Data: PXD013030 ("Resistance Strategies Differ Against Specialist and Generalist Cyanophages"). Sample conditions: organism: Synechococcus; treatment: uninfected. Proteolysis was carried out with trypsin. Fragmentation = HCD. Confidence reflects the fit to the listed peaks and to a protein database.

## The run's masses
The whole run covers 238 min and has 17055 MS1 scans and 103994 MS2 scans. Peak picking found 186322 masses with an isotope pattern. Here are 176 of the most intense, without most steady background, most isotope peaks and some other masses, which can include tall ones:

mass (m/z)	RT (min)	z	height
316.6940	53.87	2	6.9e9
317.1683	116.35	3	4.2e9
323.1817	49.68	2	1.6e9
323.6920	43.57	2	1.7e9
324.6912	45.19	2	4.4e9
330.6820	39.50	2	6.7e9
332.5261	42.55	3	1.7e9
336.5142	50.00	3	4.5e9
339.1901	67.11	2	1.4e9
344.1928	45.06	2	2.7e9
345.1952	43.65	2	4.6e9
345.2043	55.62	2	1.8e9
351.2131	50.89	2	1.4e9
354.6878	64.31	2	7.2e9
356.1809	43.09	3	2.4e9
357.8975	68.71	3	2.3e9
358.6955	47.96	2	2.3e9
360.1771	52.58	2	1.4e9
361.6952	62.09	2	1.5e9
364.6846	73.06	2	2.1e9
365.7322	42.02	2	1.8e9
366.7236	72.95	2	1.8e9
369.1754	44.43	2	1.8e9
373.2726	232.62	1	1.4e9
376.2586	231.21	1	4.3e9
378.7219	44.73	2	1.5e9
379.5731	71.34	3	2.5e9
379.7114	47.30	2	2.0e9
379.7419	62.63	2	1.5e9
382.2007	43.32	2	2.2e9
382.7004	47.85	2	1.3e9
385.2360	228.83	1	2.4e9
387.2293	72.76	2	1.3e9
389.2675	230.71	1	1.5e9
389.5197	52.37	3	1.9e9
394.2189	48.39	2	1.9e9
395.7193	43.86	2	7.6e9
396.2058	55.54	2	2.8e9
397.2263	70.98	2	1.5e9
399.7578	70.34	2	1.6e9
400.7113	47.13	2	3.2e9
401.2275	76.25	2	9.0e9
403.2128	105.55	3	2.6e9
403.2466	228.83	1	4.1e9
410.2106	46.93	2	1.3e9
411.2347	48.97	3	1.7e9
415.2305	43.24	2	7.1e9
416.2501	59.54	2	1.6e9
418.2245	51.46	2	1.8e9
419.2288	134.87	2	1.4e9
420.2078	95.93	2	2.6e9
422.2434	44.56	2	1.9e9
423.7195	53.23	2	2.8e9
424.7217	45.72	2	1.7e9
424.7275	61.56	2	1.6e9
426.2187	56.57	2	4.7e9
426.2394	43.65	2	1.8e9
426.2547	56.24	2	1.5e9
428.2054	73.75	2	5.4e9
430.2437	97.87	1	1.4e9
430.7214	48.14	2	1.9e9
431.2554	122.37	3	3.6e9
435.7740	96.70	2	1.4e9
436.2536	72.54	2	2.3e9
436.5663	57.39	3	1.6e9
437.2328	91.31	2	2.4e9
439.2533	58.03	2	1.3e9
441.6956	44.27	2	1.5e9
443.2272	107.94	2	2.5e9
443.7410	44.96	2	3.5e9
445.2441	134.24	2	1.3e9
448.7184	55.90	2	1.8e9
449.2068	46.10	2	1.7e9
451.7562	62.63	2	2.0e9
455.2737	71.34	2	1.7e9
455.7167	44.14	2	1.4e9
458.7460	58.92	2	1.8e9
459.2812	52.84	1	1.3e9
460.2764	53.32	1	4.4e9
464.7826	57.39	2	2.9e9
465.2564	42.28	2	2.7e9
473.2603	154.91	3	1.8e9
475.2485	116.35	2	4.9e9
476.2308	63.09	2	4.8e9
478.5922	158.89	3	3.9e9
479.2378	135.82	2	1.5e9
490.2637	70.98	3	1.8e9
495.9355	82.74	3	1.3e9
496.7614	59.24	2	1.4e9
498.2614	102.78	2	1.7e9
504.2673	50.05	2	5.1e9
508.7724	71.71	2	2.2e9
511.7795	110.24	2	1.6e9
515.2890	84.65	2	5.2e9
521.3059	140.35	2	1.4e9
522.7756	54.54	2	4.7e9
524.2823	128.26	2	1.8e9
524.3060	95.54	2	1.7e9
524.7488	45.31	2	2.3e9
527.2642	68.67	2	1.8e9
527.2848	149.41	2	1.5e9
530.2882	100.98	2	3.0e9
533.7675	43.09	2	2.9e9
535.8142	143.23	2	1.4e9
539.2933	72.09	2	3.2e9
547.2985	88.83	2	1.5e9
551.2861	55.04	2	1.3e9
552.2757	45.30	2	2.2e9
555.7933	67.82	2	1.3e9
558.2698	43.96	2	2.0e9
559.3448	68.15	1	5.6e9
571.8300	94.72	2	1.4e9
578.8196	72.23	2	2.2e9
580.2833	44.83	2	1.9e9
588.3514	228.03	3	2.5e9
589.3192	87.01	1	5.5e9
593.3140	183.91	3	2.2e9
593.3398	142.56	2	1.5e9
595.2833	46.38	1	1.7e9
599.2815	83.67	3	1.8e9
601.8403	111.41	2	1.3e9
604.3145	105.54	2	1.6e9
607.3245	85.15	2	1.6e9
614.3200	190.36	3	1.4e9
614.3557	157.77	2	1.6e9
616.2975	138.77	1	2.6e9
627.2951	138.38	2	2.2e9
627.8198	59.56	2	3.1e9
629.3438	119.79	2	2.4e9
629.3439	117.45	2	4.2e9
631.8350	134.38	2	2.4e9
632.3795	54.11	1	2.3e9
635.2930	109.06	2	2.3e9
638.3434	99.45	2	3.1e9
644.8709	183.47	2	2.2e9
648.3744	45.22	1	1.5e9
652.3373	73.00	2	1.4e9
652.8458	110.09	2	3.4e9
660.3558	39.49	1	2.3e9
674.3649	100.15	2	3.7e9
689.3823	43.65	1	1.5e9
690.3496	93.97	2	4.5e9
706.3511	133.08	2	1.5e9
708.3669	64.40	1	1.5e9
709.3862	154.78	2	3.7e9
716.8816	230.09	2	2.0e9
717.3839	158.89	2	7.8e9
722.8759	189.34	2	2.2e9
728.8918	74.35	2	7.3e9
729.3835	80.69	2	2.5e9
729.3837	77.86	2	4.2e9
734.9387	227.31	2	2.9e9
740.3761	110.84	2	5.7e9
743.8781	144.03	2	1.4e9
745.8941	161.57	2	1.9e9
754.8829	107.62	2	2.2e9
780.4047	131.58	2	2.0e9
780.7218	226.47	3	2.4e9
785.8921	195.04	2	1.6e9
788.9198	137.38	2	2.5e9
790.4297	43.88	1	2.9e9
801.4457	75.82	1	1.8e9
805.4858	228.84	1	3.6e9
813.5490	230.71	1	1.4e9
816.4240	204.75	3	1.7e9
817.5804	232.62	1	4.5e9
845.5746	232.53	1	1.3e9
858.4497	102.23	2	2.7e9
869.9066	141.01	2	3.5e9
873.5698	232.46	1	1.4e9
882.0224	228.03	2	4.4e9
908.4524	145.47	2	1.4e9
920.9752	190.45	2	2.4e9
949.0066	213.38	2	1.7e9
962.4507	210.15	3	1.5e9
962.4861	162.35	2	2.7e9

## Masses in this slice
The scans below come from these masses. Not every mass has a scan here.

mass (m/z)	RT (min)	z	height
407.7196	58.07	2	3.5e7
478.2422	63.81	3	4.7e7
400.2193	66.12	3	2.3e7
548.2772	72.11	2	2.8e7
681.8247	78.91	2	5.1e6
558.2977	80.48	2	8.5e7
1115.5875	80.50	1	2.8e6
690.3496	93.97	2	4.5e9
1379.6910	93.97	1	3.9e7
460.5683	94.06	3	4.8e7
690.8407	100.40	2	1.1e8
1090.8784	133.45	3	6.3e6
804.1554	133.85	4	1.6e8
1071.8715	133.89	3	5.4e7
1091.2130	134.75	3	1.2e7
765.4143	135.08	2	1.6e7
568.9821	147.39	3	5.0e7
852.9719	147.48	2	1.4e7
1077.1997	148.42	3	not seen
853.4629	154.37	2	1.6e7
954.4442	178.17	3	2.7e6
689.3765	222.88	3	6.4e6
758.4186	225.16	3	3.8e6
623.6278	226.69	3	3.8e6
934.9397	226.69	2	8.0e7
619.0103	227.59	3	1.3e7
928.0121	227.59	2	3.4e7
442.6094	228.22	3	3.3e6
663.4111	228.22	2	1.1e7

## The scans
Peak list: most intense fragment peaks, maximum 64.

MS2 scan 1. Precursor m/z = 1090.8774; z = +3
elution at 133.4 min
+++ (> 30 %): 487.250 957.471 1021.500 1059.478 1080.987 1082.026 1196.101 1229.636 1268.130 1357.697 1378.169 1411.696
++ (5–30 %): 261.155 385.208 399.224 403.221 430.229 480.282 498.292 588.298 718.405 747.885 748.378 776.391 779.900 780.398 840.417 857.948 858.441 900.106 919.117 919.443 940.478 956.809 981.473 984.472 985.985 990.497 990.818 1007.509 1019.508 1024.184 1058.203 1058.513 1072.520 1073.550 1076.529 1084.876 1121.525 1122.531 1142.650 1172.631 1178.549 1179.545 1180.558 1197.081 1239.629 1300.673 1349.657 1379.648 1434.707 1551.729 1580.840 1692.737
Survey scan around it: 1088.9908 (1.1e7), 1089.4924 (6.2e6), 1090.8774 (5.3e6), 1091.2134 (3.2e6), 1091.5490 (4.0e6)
Peaks accounted for: 718.41 y6 | 1019.51 y9 +GED | 1229.64 y11 +PL | 1300.67 y12 +A | 1357.70 y13 +G | 776.39 y14^2+ +H(+57.02) | 940.48 y18^2+ | 1196.10 y23^2+ | 1268.13 y25^2+ +GS | 1349.66 y26^2+ +Y | 1378.17 y27^2+ +G | 1434.71 y28^2+ +I | 990.50 y29^3+ +T | 403.22 b4 | 957.47 b19^2+ | 985.99 b20^2+ +G | 1021.50 b21^2+ +A | 385.21 b4-H2O | 498.29 b5-H2O | 1084.88 p-H2O^3+
Peptide call: VTTTIGYGSPNKGDTAGVH(+57.02)GAPLGEDETVLTR
Assignment confidence: very low
Alternatives: nothing close

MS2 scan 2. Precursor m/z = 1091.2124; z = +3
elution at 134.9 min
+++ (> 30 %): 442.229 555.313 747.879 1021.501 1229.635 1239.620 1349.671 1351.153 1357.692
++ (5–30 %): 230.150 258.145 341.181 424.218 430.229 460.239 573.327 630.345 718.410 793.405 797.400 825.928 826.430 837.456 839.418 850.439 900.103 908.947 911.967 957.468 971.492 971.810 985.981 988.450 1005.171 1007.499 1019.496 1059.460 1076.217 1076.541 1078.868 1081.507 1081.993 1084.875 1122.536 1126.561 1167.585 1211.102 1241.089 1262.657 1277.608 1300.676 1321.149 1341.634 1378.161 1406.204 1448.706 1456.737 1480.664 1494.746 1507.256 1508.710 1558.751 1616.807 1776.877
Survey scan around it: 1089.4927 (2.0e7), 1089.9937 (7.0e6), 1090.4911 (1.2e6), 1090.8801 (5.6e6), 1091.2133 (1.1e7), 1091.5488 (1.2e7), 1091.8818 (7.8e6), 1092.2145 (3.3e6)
Peaks accounted for: no ion series assigned
Peptide call: none found

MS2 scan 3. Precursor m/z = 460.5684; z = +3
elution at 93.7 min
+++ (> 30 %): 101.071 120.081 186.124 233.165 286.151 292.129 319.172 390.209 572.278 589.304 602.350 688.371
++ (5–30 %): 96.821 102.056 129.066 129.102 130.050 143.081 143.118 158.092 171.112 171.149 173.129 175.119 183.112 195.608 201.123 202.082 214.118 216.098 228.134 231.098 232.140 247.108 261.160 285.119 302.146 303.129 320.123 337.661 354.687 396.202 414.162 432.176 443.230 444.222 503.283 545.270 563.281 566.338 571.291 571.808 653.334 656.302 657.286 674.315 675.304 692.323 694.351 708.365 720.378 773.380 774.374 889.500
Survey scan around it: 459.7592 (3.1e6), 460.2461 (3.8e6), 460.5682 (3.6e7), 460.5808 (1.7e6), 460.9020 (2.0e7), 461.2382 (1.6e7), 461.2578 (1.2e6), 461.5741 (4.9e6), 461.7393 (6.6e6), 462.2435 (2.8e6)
Peaks accounted for: 175.12 y1 +R | 232.14 y2 +G | 319.17 y3 +S | 390.21 y4 +A | 195.61 y4^2+ | 589.30 y6 +QA | 688.37 y7 +V | 261.16 b2 +FL | 563.28 b5 +SNT | 692.32 b6 +E | 158.09 y1-NH3 | 302.15 y3-NH3 | 571.29 y6-H2O | 572.28 y6-NH3 | 286.15 y6-H2O^2+ | 444.22 b4-H2O | 545.27 b5-H2O | 674.32 b6-H2O | 675.30 b6-NH3 | 773.38 b7-H2O | 233.17 a2 | 143.08 internal AA | 173.13 internal LS-CO | 183.11 internal LS-H2O | 201.12 internal LS | 202.08 internal SN | 216.10 internal NT | 228.13 internal VQ | 231.10 internal TE | 285.12 internal SNT-H2O | 303.13 internal SNT | 101.07 Q immonium | 102.06 E immonium | 120.08 F immonium
Peptide call: FLSNTEVQAASGR
Assignment confidence: high
Alternatives: nothing close

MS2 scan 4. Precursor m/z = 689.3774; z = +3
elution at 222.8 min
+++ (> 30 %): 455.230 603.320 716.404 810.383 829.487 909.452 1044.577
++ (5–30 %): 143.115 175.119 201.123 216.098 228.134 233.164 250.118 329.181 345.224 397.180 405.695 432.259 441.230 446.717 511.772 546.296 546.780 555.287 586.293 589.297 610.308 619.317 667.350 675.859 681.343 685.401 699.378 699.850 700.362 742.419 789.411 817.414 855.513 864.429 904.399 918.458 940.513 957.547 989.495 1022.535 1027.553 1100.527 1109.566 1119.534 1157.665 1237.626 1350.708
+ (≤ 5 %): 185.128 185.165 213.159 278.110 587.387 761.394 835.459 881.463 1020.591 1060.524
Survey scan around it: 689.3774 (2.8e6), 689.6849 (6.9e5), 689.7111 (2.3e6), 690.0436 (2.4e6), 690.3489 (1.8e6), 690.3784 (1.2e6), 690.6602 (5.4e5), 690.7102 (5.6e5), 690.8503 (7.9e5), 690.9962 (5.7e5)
Peaks accounted for: 175.12 y1 +R | 345.22 y3 +GL | 432.26 y4 +S | 546.30 y5 +N | 603.32 y6 +G | 716.40 y7 +I | 829.49 y8 +L | 957.55 y9 +Q | 1044.58 y10 +S | 1157.67 y11 +I | 610.31 b6 | 681.34 b7 +A | 810.38 b8 +E | 405.70 b8^2+ | 909.45 b9 +V | 455.23 b9^2+ | 1022.54 b10 +I | 511.77 b10^2+ | 1109.57 b11 +S | 555.29 b11^2+ | 1237.63 b12 +Q | 619.32 b12^2+ | 1350.71 b13 +L | 675.86 b13^2+ | 586.29 y6-NH3 | 699.38 y7-NH3 | 940.51 y9-NH3 | 1027.55 y10-NH3 | 397.18 b8-NH3^2+ | 446.72 b9-NH3^2+ | 667.35 b13-NH3^2+ | 881.46 a9 | 185.17 internal VI-CO | 201.12 internal IS | 213.16 internal VI | 216.10 internal SQ | 329.18 internal ISQ
Peptide call: GRNPNAAEVISQLIGNSGLR
Assignment confidence: high
Alternatives: nothing close

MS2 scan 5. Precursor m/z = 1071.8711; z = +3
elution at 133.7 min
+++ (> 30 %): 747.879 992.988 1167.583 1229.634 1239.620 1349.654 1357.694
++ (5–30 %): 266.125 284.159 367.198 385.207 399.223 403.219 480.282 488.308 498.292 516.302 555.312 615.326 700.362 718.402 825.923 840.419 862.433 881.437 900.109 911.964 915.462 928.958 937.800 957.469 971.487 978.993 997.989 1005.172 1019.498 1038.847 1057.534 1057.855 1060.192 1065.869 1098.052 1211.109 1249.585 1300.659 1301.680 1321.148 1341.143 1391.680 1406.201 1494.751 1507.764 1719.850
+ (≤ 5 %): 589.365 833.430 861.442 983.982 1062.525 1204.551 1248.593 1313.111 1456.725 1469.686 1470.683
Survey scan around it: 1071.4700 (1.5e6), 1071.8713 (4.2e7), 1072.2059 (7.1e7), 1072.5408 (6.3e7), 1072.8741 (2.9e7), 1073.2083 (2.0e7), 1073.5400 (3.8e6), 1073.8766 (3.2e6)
Peaks accounted for: 589.37 y5 | 718.40 y6 +E | 833.43 y7 +D | 1019.50 y9 +GE | 1229.63 y11 +PL | 615.33 y11^2+ | 1300.66 y12 +A | 1357.69 y13 +G | 1494.75 y14 +H | 747.88 y14^2+ | 825.92 y16^2+ +GV | 861.44 y17^2+ +A | 911.96 y18^2+ +T | 997.99 y20^2+ +GD | 1167.58 y23^2+ +PNK | 1211.11 y24^2+ +S | 1239.62 y25^2+ +G | 1321.15 y26^2+ +Y | 1349.65 y27^2+ +G | 1406.20 y28^2+ +I | 1456.73 y29^2+ +T | 971.49 y29^3+ | 1038.85 y31^3+ +TT | 403.22 b4 | 516.30 b5 +I | 1391.68 b14 | 1719.85 b18 | 928.96 b19^2+ +H | 957.47 b20^2+ +G | 992.99 b21^2+ +A | 1098.05 b23^2+ +PL | 1248.59 b26^2+ +GED | 1313.11 b27^2+ +E | 1341.14 y27-NH3^2+ | 284.16 b3-H2O | 385.21 b4-H2O | 498.29 b5-H2O | 555.31 b6-H2O | 862.43 b9-H2O | 983.98 b21-H2O^2+ | 488.31 a5 | 1065.87 p-H2O^3+ | 266.13 internal HGA
Peptide call: VTTTIGYGSPNKGDTAGVHGAPLGEDETVLTR
Assignment confidence: high
Alternatives: nothing close

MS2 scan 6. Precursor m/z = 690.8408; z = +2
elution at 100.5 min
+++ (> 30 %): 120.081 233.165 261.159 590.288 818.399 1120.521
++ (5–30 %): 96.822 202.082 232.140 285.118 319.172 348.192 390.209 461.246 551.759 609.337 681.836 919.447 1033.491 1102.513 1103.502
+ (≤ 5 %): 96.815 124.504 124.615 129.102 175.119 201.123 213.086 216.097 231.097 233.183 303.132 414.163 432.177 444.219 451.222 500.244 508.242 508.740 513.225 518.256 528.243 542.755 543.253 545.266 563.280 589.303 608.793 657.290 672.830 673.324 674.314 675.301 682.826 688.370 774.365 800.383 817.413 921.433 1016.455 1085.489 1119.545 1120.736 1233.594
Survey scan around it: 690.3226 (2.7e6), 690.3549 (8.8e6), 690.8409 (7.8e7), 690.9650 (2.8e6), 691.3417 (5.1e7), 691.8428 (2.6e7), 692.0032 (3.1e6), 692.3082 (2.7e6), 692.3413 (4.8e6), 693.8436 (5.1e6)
Compared with scan 3, the neutral mass is about 0.98 Da heavier. Recurring here: that scan's b2, b5, y1, y2, y3 and y4. Moved by the same mass: scan 3's y6 to 590.29.
Peaks accounted for: 175.12 y1 +R | 232.14 y2 +G | 319.17 y3 +S | 390.21 y4 +A | 461.25 y5 +A | 590.29 y6 +Q(+0.98) | 818.40 y8 +EV | 919.45 y9 +T | 1033.49 y10 +N | 1120.52 y11 +S | 1233.59 y12 +L | 261.16 b2 +FL | 348.19 b3 +S | 563.28 b5 +NT | 800.38 y8-H2O | 451.22 y9-H2O^2+ | 1016.46 y10-NH3 | 508.24 y10-H2O^2+ | 508.74 y10-NH3^2+ | 1102.51 y11-H2O | 1103.50 y11-NH3 | 551.76 y11-H2O^2+ | 608.79 y12-NH3^2+ | 444.22 b4-H2O | 545.27 b5-H2O | 674.31 b6-H2O | 675.30 b6-NH3 | 774.37 b7-NH3 | 233.17 a2 | 681.84 p-H2O^2+ | 201.12 internal LS | 202.08 internal SN | 213.09 internal TE-H2O | 216.10 internal NT | 231.10 internal TE | 285.12 internal SNT-H2O | 303.13 internal SNT | 120.08 F immonium
Peptide call: FLSNTEVQ(+0.98)AASGR
Assignment confidence: fairly high
Alternatives: nothing close

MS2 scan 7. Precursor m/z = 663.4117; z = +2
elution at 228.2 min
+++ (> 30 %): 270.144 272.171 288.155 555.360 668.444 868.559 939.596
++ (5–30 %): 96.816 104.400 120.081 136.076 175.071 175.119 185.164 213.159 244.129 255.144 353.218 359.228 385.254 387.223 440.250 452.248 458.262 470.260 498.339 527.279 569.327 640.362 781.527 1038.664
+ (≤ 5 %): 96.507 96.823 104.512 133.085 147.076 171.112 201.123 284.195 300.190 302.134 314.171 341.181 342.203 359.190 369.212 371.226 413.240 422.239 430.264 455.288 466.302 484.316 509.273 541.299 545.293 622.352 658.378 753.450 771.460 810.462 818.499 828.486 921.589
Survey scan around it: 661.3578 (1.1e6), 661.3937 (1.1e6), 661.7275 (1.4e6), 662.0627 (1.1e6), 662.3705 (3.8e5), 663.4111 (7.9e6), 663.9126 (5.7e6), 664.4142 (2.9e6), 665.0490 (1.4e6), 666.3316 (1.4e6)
Peaks accounted for: 175.12 y1 +R | 272.17 y2 +P | 385.25 y3 +I | 498.34 y4 +L | 555.36 y5 +G | 668.44 y6 +L | 781.53 y7 +L | 868.56 y8 +S | 939.60 y9 +A | 1038.66 y10 +V | 175.07 b2 +SS | 288.16 b3 +L | 387.22 b4 +V | 458.26 b5 +A | 545.29 b6 +S | 658.38 b7 +L | 771.46 b8 +L | 828.49 b9 +G | 255.14 y2-NH3 | 921.59 y9-H2O | 270.14 b3-H2O | 369.21 b4-H2O | 440.25 b5-H2O | 527.28 b6-H2O | 640.36 b7-H2O | 753.45 b8-H2O | 147.08 a2 | 359.23 a4 | 430.26 a5 | 171.11 internal VA | 185.16 internal LV-CO | 201.12 internal SL | 213.16 internal LV | 284.20 internal LVA | 300.19 internal SLV | 371.23 internal SLVA
Peptide call: SSLVASLLGLIPR
Assignment confidence: high
Alternatives: nothing close

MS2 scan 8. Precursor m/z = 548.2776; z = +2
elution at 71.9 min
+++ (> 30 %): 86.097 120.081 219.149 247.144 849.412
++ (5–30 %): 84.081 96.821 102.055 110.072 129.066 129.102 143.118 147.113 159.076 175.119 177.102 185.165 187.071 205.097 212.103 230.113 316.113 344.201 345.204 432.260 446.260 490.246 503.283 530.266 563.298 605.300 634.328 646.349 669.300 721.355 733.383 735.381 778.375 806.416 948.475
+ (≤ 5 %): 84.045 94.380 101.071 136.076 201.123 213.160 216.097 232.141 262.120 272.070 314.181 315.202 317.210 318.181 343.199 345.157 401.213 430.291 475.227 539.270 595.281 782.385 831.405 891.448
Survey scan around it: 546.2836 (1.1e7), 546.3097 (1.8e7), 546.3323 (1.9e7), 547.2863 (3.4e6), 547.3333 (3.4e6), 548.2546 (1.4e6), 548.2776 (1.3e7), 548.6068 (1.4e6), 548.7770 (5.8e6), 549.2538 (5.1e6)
Peaks accounted for: 147.11 y1 +K | 446.26 y4 +PTT | 503.28 y5 +G | 634.33 y6 +M | 721.36 y7 +S | 778.38 y8 +G | 849.41 y9 +A | 948.48 y10 +V | 247.14 b2 +FV | 318.18 b3 +A | 129.10 y1-H2O | 831.41 y9-H2O | 219.15 a2 | 539.27 p-H2O^2+ | 101.07 internal AG-CO | 129.07 internal AG | 216.10 internal AGS | 84.08 K-NH3 immonium | 120.08 F immonium
Peptide call: FVAGSMGPTTK
Assignment confidence: high
Alternatives: nothing close

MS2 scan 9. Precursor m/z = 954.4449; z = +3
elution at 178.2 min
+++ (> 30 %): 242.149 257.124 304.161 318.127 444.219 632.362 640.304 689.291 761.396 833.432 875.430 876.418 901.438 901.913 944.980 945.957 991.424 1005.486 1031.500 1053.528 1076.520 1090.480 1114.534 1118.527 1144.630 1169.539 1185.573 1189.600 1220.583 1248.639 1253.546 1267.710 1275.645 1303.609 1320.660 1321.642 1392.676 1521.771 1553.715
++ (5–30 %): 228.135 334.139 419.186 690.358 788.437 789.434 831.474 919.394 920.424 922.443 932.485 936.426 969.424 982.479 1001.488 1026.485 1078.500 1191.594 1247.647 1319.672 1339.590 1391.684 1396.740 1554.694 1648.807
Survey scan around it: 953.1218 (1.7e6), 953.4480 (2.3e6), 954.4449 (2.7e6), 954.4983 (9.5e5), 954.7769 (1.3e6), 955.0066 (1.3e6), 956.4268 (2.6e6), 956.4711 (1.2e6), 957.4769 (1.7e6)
Peaks accounted for: 304.16 y2 +ER | 419.19 y3 +D | 833.43 y7 | 1005.49 y9 +GD | 1076.52 y10 +A | 1189.60 y11 +L | 1553.72 y14-NH3
Peptide call: DLDYYLRYSTYAM(+15.99)LAGDTSILDER with an M+1 precursor
Assignment confidence: fairly high
Alternatives: nothing close

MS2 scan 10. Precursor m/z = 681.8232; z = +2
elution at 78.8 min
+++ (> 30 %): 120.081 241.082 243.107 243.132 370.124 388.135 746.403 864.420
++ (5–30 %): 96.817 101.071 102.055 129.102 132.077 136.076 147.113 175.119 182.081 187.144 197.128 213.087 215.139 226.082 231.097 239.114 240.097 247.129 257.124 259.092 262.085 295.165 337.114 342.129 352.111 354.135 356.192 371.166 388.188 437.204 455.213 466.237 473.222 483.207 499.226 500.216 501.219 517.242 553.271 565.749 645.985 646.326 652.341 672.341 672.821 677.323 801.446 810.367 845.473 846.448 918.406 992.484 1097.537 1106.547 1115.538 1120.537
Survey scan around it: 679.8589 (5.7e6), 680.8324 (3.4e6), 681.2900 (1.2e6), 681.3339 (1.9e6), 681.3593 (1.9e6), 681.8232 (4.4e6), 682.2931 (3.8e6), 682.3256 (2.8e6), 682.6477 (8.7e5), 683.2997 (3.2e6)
Peaks accounted for: 175.12 y1 +R | 466.24 y4 +GSF | 553.27 y5 +S | 652.34 y6 +V | 864.42 y8 +PD | 992.48 y9 +Q | 1120.54 y10 +Q | 243.11 b2 +NQ | 371.17 b3 +Q | 499.23 b4 +Q | 810.37 b7 +PDV | 226.08 b2-NH3 | 672.82 p-H2O^2+ | 101.07 Q immonium | 120.08 F immonium
Peptide call: NQQQPDVSGSFR
Assignment confidence: high
Alternatives: nothing close

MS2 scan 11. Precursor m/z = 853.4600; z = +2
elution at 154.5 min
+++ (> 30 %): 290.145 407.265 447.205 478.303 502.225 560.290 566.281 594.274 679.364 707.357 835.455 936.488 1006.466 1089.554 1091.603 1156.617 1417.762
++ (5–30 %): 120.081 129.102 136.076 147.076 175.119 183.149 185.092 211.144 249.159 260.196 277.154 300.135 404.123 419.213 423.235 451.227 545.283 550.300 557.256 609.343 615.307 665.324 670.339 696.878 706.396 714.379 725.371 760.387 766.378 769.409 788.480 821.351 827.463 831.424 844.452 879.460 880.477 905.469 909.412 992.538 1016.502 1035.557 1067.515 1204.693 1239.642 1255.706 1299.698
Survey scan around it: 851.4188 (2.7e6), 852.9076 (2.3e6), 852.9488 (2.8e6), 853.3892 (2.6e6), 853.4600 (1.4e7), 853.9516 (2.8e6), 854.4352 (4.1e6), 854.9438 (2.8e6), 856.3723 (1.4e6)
Peaks accounted for: 175.12 y1 +R | 290.15 y2 +D | 502.23 y4 +PN(+0.98) | 615.31 y5 +I | 714.38 y6 +V | 827.46 y7 +I | 1156.62 y10 +DTL | 1255.71 y11 +V | 696.88 y12^2+ +H | 451.23 b4 | 550.30 b5 +V | 665.32 b6 +D | 766.38 b7 +T | 879.46 b8 +L | 992.54 b9 +I | 1091.60 b10 +V | 1204.69 b11 +I | 423.24 a4 | 844.45 p-H2O^2+
Peptide call: LAEHVDTLIVIPN(+0.98)DR
Assignment confidence: high
Alternatives: nothing close

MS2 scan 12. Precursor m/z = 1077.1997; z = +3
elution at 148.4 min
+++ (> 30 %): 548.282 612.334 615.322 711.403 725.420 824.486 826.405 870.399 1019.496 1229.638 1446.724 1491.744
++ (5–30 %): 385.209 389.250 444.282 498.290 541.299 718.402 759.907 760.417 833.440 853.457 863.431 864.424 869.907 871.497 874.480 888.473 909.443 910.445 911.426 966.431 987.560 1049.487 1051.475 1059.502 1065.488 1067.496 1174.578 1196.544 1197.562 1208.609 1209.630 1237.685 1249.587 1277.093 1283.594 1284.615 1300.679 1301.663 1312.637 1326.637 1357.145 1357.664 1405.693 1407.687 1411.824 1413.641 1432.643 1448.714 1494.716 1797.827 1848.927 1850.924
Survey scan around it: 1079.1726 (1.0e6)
Peaks accounted for: 389.25 y3 +LTR | 718.40 y6 +ETV | 833.44 y7 +D | 1019.50 y9 +GE | 1229.64 y11 +PL | 615.32 y11^2+ | 1300.68 y12 +A | 1357.66 y27^2+ | 1407.69 b14 | 1405.69 y28-NH3^2+ | 385.21 b4-H2O | 498.29 b5-H2O
Peptide call: VTTTIGYGSP(+15.99)NKGDTAGVHGAPLGEDETVLTR
Assignment confidence: very low
Alternatives: VTTTIGYGSPNKGDTAGVH(+15.99)GAPLGEDETVLTR (very low)
The site of the modification is ambiguous.

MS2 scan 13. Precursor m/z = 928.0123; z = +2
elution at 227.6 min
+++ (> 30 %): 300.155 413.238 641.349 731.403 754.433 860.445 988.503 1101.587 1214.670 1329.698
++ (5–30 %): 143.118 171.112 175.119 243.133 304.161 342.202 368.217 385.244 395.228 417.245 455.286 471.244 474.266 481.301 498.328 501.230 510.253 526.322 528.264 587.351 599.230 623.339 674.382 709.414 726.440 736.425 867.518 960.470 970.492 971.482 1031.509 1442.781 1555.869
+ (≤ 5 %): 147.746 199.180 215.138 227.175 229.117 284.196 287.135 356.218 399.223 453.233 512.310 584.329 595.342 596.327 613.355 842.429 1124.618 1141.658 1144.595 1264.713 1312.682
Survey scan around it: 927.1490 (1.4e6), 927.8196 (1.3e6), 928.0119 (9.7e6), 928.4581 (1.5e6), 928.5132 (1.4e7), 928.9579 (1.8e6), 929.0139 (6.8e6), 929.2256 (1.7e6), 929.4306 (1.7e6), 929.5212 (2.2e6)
Peaks accounted for: 175.12 y1 +R | 304.16 y2 +E | 417.25 y3 +L | 474.27 y4 +G | 587.35 y5 +L | 674.38 y6 +S | 731.40 y7 +G | 860.45 y8 +E | 988.50 y9 +Q | 1101.59 y10 +I | 1214.67 y11 +L | 1329.70 y12 +D | 1442.78 y13 +L | 1555.87 y14 +L | 171.11 b2 +GL | 300.16 b3 +E | 413.24 b4 +L | 526.32 b5 +L | 641.35 b6 +D | 754.43 b7 +L | 867.52 b8 +I | 1124.62 b10 +QE | 287.14 y2-NH3 | 842.43 y8-H2O | 970.49 y9-H2O | 971.48 y9-NH3 | 1312.68 y12-NH3 | 395.23 b4-H2O | 623.34 b6-H2O | 736.43 b7-H2O | 143.12 a2 | 385.24 a4 | 498.33 a5 | 613.36 a6 | 726.44 a7 | 199.18 internal LL-CO | 215.14 internal LE-CO | 227.18 internal LL | 229.12 internal LD | 243.13 internal LE | 284.20 internal LGL | 342.20 internal LLD | 356.22 internal LEL | 455.29 internal LLDL | 471.24 internal ELLD
Peptide call: GLELLDLIQEGSLGLER
Assignment confidence: high
Alternatives: nothing close

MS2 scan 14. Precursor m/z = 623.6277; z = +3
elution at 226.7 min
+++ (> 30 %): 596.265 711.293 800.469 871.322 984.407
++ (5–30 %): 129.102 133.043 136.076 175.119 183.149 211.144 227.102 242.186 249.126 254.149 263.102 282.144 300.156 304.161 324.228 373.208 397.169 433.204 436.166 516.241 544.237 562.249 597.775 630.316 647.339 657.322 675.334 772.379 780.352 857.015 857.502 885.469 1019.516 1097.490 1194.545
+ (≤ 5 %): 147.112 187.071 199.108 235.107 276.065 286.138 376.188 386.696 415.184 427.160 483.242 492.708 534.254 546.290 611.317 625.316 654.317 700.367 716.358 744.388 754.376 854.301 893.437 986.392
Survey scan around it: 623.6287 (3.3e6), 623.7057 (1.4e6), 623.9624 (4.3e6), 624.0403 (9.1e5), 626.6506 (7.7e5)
Peaks accounted for: 175.12 y1 +R | 304.16 y2 +E | 433.20 y3 +E | 596.27 y4 +Y | 711.29 y5 +D | 871.32 y6 +C(+57.02) | 436.17 y6^2+ | 984.41 y7 +I | 492.71 y7^2+ | 1097.49 y8 +L | 1194.55 y9 +P | 597.78 y9^2+ | 654.32 y10^2+ +L | 187.07 b2 +EG | 300.16 b3 +I | 415.18 b4 +D | 562.25 b5 +F | 675.33 b6 +L | 772.38 b7 +P | 885.47 b8 +L | 854.30 y6-NH3 | 427.16 y6-H2O^2+ | 282.14 b3-H2O | 397.17 b4-H2O | 544.24 b5-H2O | 657.32 b6-H2O | 754.38 b7-H2O | 534.25 a5 | 647.34 a6 | 744.39 a7 | 183.15 internal LP-CO | 211.14 internal LP | 235.11 internal DF-CO | 263.10 internal DF | 276.07 internal C(+57.02)D | 286.14 internal GID | 324.23 internal LPL | 376.19 internal IDF | 133.04 C(cam) immonium | 136.08 Y immonium
Peptide call: EGIDFLPLIC(+57.02)DYEER
Assignment confidence: high
Alternatives: nothing close

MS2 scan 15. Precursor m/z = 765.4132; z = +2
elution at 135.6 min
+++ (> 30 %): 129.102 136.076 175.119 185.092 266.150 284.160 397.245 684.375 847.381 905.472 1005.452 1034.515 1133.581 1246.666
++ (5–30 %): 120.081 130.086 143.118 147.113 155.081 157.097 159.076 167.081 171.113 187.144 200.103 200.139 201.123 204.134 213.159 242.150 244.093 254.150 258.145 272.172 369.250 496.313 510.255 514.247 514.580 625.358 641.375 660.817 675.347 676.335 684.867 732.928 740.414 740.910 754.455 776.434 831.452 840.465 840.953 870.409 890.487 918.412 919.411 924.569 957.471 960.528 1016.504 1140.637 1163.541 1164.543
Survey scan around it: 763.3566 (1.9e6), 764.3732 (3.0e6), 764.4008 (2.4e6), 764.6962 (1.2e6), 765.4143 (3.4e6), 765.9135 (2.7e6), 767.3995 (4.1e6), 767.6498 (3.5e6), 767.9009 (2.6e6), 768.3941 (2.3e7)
Peaks accounted for: 147.11 y1 +K | 510.26 y4 +YAE | 905.47 y8 | 1034.52 y9 +E | 1133.58 y10 +V | 1246.67 y11 +L | 185.09 b2 +PS | 284.16 b3 +V | 397.25 b4 +L | 496.31 b5 +V | 625.36 b6 +E | 129.10 y1-H2O | 130.09 y1-NH3 | 258.15 y2-H2O | 1016.50 y9-H2O | 167.08 b2-H2O | 266.15 b3-H2O | 157.10 a2 | 369.25 a4 | 200.10 internal AQ | 213.16 internal VL | 136.08 Y immonium
Peptide call: PSVLVEPAQVYAEK
Assignment confidence: high
Alternatives: nothing close

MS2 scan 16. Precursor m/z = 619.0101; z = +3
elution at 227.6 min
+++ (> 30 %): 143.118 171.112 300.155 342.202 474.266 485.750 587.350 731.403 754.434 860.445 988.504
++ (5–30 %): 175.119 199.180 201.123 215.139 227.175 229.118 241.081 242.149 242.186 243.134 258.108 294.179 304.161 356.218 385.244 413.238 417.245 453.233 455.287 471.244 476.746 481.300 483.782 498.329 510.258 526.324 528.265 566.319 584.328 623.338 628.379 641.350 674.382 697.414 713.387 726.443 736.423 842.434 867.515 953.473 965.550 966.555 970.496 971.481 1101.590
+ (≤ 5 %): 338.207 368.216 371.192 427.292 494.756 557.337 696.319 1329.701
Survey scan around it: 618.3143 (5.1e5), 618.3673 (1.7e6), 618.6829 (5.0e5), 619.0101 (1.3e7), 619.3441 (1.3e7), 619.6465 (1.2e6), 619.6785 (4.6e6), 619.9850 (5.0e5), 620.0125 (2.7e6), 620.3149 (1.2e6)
The same neutral mass as scan 13, in a different charge state and at about the same time. Shared peaks include that scan's y4, y5, y6, y7, y8, y9, y10 and y12.
Peaks accounted for: 175.12 y1 +R | 304.16 y2 +E | 417.25 y3 +L | 474.27 y4 +G | 587.35 y5 +L | 294.18 y5^2+ | 674.38 y6 +S | 731.40 y7 +G | 860.45 y8 +E | 988.50 y9 +Q | 494.76 y9^2+ | 1101.59 y10 +I | 1329.70 y12 +DL | 171.11 b2 +GL | 300.16 b3 +E | 413.24 b4 +L | 526.32 b5 +L | 641.35 b6 +D | 754.43 b7 +L | 867.52 b8 +I | 713.39 y7-H2O | 842.43 y8-H2O | 970.50 y9-H2O | 971.48 y9-NH3 | 485.75 y9-H2O^2+ | 623.34 b6-H2O | 736.42 b7-H2O | 143.12 a2 | 385.24 a4 | 498.33 a5 | 726.44 a7 | 199.18 internal LL-CO | 201.12 internal SL | 215.14 internal LE-CO | 227.18 internal LL | 229.12 internal LD | 242.15 internal IQ | 243.13 internal LE | 258.11 internal QE | 338.21 internal LEL-H2O | 342.20 internal LLD | 356.22 internal LEL | 371.19 internal IQE | 455.29 internal LLDL | 471.24 internal ELLD
Peptide call: GLELLDLIQEGSLGLER
Assignment confidence: high
Alternatives: nothing close

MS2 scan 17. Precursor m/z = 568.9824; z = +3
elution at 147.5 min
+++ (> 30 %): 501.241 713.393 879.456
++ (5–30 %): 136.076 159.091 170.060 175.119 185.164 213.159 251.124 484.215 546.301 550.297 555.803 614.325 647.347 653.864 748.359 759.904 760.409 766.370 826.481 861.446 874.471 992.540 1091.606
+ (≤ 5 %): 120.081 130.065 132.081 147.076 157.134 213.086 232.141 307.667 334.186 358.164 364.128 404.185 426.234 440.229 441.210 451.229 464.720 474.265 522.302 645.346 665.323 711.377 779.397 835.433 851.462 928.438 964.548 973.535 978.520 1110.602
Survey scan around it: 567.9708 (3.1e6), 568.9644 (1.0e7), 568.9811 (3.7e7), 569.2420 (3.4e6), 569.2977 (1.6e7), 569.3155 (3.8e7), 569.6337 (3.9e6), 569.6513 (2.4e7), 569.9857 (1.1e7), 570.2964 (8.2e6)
Against scan 11, the neutral mass is about 0.98 Da lighter. Shared peaks include that scan's b4, b5, b6, b7, b8, b9, b10 and y1. Moved by the same mass: scan 11's y4 to 501.24, y5 to 614.33, y6 to 713.39, y7 to 826.48.
Peaks accounted for: 175.12 y1 +R | 404.19 y3 +ND | 501.24 y4 +P | 251.12 y4^2+ | 614.33 y5 +I | 307.67 y5^2+ | 713.39 y6 +V | 826.48 y7 +I | 451.23 b4 | 550.30 b5 +V | 665.32 b6 +D | 766.37 b7 +T | 879.46 b8 +L | 440.23 b8^2+ | 992.54 b9 +I | 1091.61 b10 +V | 484.22 y4-NH3 | 748.36 b7-H2O | 861.45 b8-H2O | 157.13 a2 | 522.30 a5 | 851.46 a8 | 964.55 a9 | 185.16 internal IV-CO | 213.16 internal IV
Peptide call: LAEHVDTLIVIPNDR
Assignment confidence: high
Alternatives: nothing close
Another precursor seems to contribute: WPDPVHVNITGGGVTR/3 at m/z 568.96, with 546.30 y6 | 647.35 y7 | 874.47 y9 | 973.54 y10 | 1110.60 y11

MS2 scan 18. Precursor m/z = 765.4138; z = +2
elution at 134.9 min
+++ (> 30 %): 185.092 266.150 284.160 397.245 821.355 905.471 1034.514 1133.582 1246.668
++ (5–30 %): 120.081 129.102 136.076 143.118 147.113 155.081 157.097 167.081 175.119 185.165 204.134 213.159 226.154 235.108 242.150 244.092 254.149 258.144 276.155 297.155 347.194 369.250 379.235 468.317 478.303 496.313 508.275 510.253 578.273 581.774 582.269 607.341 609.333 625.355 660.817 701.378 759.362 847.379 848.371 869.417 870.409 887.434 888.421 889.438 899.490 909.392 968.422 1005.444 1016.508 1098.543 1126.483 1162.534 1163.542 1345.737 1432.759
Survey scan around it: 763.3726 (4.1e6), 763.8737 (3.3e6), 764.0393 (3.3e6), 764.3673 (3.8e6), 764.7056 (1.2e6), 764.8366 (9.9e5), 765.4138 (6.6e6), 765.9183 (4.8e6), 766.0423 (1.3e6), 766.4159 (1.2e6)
The same precursor as scan 15. Recurring here: scan 15's b5, b6, y1, y4, y8, y9, y10 and y11.
Peaks accounted for: 147.11 y1 +K | 276.16 y2 +E | 347.19 y3 +A | 510.25 y4 +Y | 905.47 y8 | 1034.51 y9 +E | 1133.58 y10 +V | 1246.67 y11 +L | 1345.74 y12 +V | 1432.76 y13 +S | 185.09 b2 +PS | 284.16 b3 +V | 397.25 b4 +L | 496.31 b5 +V | 625.36 b6 +E | 129.10 y1-H2O | 258.14 y2-H2O | 1016.51 y9-H2O | 167.08 b2-H2O | 266.15 b3-H2O | 379.24 b4-H2O | 478.30 b5-H2O | 607.34 b6-H2O | 157.10 a2 | 369.25 a4 | 468.32 a5 | 185.17 internal VL-CO | 213.16 internal VL | 235.11 internal YA | 297.16 internal PAQ | 136.08 Y immonium
Peptide call: PSVLVEPAQVYAEK
Assignment confidence: high
Alternatives: nothing close

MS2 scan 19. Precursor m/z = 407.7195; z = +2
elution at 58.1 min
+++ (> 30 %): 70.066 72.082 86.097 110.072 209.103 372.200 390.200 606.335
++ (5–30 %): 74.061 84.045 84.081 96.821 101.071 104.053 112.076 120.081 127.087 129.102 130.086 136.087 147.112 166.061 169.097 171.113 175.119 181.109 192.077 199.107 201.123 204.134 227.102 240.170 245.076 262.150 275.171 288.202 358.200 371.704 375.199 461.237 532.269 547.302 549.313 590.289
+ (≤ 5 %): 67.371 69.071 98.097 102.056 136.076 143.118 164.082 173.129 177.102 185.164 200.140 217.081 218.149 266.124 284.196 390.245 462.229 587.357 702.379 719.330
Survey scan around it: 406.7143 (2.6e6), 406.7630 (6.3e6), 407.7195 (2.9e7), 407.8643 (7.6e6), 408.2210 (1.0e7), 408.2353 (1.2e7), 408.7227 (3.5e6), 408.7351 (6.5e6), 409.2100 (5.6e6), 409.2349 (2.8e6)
Peaks accounted for: 175.12 y1 +R | 288.20 y2 +I | 549.31 y4 +FN | 606.34 y5 +G | 372.20 y6^2+ +H | 209.10 b2 +AH | 266.12 b3 +G | 181.11 a2 | 86.10 L/I immonium | 110.07 H immonium | 120.08 F immonium
Peptide call: AHGFNIR
Assignment confidence: fairly high
Alternatives: nothing close

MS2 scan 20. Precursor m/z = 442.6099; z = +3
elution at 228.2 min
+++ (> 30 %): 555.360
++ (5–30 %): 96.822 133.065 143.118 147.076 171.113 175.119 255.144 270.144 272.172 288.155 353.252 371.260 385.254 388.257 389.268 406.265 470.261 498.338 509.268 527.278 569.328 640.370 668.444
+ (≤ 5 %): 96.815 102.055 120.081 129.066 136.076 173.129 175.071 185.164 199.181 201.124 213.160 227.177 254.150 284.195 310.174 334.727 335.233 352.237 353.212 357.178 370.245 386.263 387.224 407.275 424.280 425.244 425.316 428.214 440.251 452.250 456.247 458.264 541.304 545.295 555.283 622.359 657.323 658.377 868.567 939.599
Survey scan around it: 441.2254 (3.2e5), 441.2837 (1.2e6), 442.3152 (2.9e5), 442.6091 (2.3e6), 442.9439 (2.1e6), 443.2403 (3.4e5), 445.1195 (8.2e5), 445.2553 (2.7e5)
The same neutral mass as scan 7, at another charge and at about the same time. Shared peaks include that scan's y1, y2, y3, y4, y5, y6, y8 and y9.
Peaks accounted for: 175.12 y1 +R | 272.17 y2 +P | 385.25 y3 +I | 498.34 y4 +L | 555.36 y5 +G | 668.44 y6 +L | 334.73 y6^2+ | 868.57 y8 +SL | 939.60 y9 +A | 175.07 b2 +SS | 288.16 b3 +L | 387.22 b4 +V | 458.26 b5 +A | 545.30 b6 +S | 658.38 b7 +L | 255.14 y2-NH3 | 270.14 b3-H2O | 440.25 b5-H2O | 527.28 b6-H2O | 640.37 b7-H2O | 147.08 a2 | 143.12 internal VA-CO | 171.11 internal VA | 173.13 internal SL-CO | 185.16 internal LV-CO | 199.18 internal LL-CO | 201.12 internal SL | 213.16 internal LV | 227.18 internal LL | 284.20 internal LVA
Peptide call: SSLVASLLGLIPR
Assignment confidence: high
Alternatives: nothing close

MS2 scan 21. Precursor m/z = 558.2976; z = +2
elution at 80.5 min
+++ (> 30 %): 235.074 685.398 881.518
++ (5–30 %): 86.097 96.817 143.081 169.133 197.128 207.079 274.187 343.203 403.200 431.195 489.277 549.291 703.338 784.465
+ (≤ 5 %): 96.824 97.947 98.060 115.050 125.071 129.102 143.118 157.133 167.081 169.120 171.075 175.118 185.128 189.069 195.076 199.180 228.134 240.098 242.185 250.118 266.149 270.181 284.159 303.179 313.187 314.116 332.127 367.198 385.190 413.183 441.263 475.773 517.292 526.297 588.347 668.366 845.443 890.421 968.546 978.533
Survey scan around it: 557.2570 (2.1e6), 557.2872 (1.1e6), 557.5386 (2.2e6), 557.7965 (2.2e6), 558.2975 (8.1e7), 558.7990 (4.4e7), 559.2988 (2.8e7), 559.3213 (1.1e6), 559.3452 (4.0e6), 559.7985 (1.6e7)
Peaks accounted for: 175.12 y1 +R | 303.18 y2 +Q | 489.28 y4 +SV | 588.35 y5 +V | 685.40 y6 +P | 343.20 y6^2+ | 784.47 y7 +V | 881.52 y8 +P | 441.26 y8^2+ | 968.55 y9 +S | 235.07 b2 +M(+15.99)S | 332.13 b3 +P | 431.20 b4 +V | 668.37 y6-NH3 | 475.77 y9-H2O^2+ | 171.08 b2-CH4SO | 314.12 b3-H2O | 367.20 b4-CH4SO | 413.18 b4-H2O | 207.08 a2 | 403.20 a4 | 526.30 p-CH4SO^2+ | 549.29 p-H2O^2+ | 169.13 internal PV-CO | 197.13 internal PV | 228.13 internal VQ | 266.15 internal SPV-H2O | 284.16 internal SPV
Peptide call: M(+15.99)SPVPVSVQR
Assignment confidence: high
Alternatives: nothing close

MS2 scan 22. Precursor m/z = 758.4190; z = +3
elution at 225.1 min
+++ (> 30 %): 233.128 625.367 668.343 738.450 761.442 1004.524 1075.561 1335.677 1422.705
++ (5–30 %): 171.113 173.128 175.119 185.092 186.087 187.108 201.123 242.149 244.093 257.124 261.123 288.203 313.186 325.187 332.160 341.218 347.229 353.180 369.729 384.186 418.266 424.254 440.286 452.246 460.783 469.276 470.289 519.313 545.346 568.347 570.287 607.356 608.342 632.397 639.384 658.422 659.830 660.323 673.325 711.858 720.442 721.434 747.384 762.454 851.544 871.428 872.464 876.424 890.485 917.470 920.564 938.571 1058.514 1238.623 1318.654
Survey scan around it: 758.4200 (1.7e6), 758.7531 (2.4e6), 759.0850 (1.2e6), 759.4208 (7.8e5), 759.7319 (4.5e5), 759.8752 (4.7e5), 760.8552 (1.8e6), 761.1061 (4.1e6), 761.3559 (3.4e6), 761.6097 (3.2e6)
Peaks accounted for: 347.23 y3 +SLK | 418.27 y4 +A | 519.31 y5 +T | 632.40 y6 +L | 761.44 y7 +E | 890.49 y8 +E | 1004.52 y9 +N | 1075.56 y10 +A | 1238.62 y11 +Y | 1335.68 y12 +P | 668.34 y12^2+ | 1422.71 y13 +S | 711.86 y13^2+ | 186.09 b2 +QG | 257.12 b3 +A | 469.28 b5 +LV | 568.35 b6 +V | 625.37 b7 +G | 738.45 b8 +L | 938.57 b10 +LS | 201.12 y4-NH3^2+ | 872.46 y8-H2O | 1318.65 y12-NH3 | 659.83 y12-NH3^2+ | 353.18 b4-NH3 | 452.25 b5-NH3 | 607.36 b7-H2O | 608.34 b7-NH3 | 720.44 b8-H2O | 920.56 b10-H2O | 171.11 internal GL | 185.09 internal SP | 233.13 internal PY-CO | 242.15 internal GAL | 244.09 internal NE | 261.12 internal PY | 332.16 internal PYA | 341.22 internal GALV
Peptide call: QGALVVGLLSPYANEELTASLK
Assignment confidence: high
Alternatives: nothing close

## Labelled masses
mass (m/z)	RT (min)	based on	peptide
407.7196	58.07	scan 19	AHGFNIR
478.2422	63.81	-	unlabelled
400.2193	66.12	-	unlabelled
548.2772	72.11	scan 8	FVAGSMGPTTK
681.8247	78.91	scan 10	NQQQPDVSGSFR
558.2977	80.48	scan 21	M(+15.99)SPVPVSVQR
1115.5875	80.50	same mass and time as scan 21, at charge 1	M(+15.99)SPVPVSVQR
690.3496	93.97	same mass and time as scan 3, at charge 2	FLSNTEVQAASGR
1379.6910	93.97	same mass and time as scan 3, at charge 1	FLSNTEVQAASGR
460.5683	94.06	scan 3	FLSNTEVQAASGR
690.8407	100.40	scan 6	FLSNTEVQ(+0.98)AASGR
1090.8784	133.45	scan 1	VTTTIGYGSPNKGDTAGVH(+57.02)GAPLGEDETVLTR (only a guess)
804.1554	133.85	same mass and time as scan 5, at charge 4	VTTTIGYGSPNKGDTAGVHGAPLGEDETVLTR
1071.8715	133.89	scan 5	VTTTIGYGSPNKGDTAGVHGAPLGEDETVLTR
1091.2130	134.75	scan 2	unlabelled
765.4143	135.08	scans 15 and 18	PSVLVEPAQVYAEK
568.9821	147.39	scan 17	LAEHVDTLIVIPNDR
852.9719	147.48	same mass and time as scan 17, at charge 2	LAEHVDTLIVIPNDR
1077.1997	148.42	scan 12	VTTTIGYGSP(+15.99)NKGDTAGVHGAPLGEDETVLTR (only a guess)
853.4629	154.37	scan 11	LAEHVDTLIVIPN(+0.98)DR
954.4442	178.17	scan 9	DLDYYLRYSTYAM(+15.99)LAGDTSILDER with an M+1 precursor
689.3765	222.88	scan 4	GRNPNAAEVISQLIGNSGLR
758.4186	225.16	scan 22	QGALVVGLLSPYANEELTASLK
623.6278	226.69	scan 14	EGIDFLPLIC(+57.02)DYEER
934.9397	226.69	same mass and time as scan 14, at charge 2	EGIDFLPLIC(+57.02)DYEER
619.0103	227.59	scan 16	GLELLDLIQEGSLGLER
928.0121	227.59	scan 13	GLELLDLIQEGSLGLER
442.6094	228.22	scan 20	SSLVASLLGLIPR
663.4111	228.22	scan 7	SSLVASLLGLIPR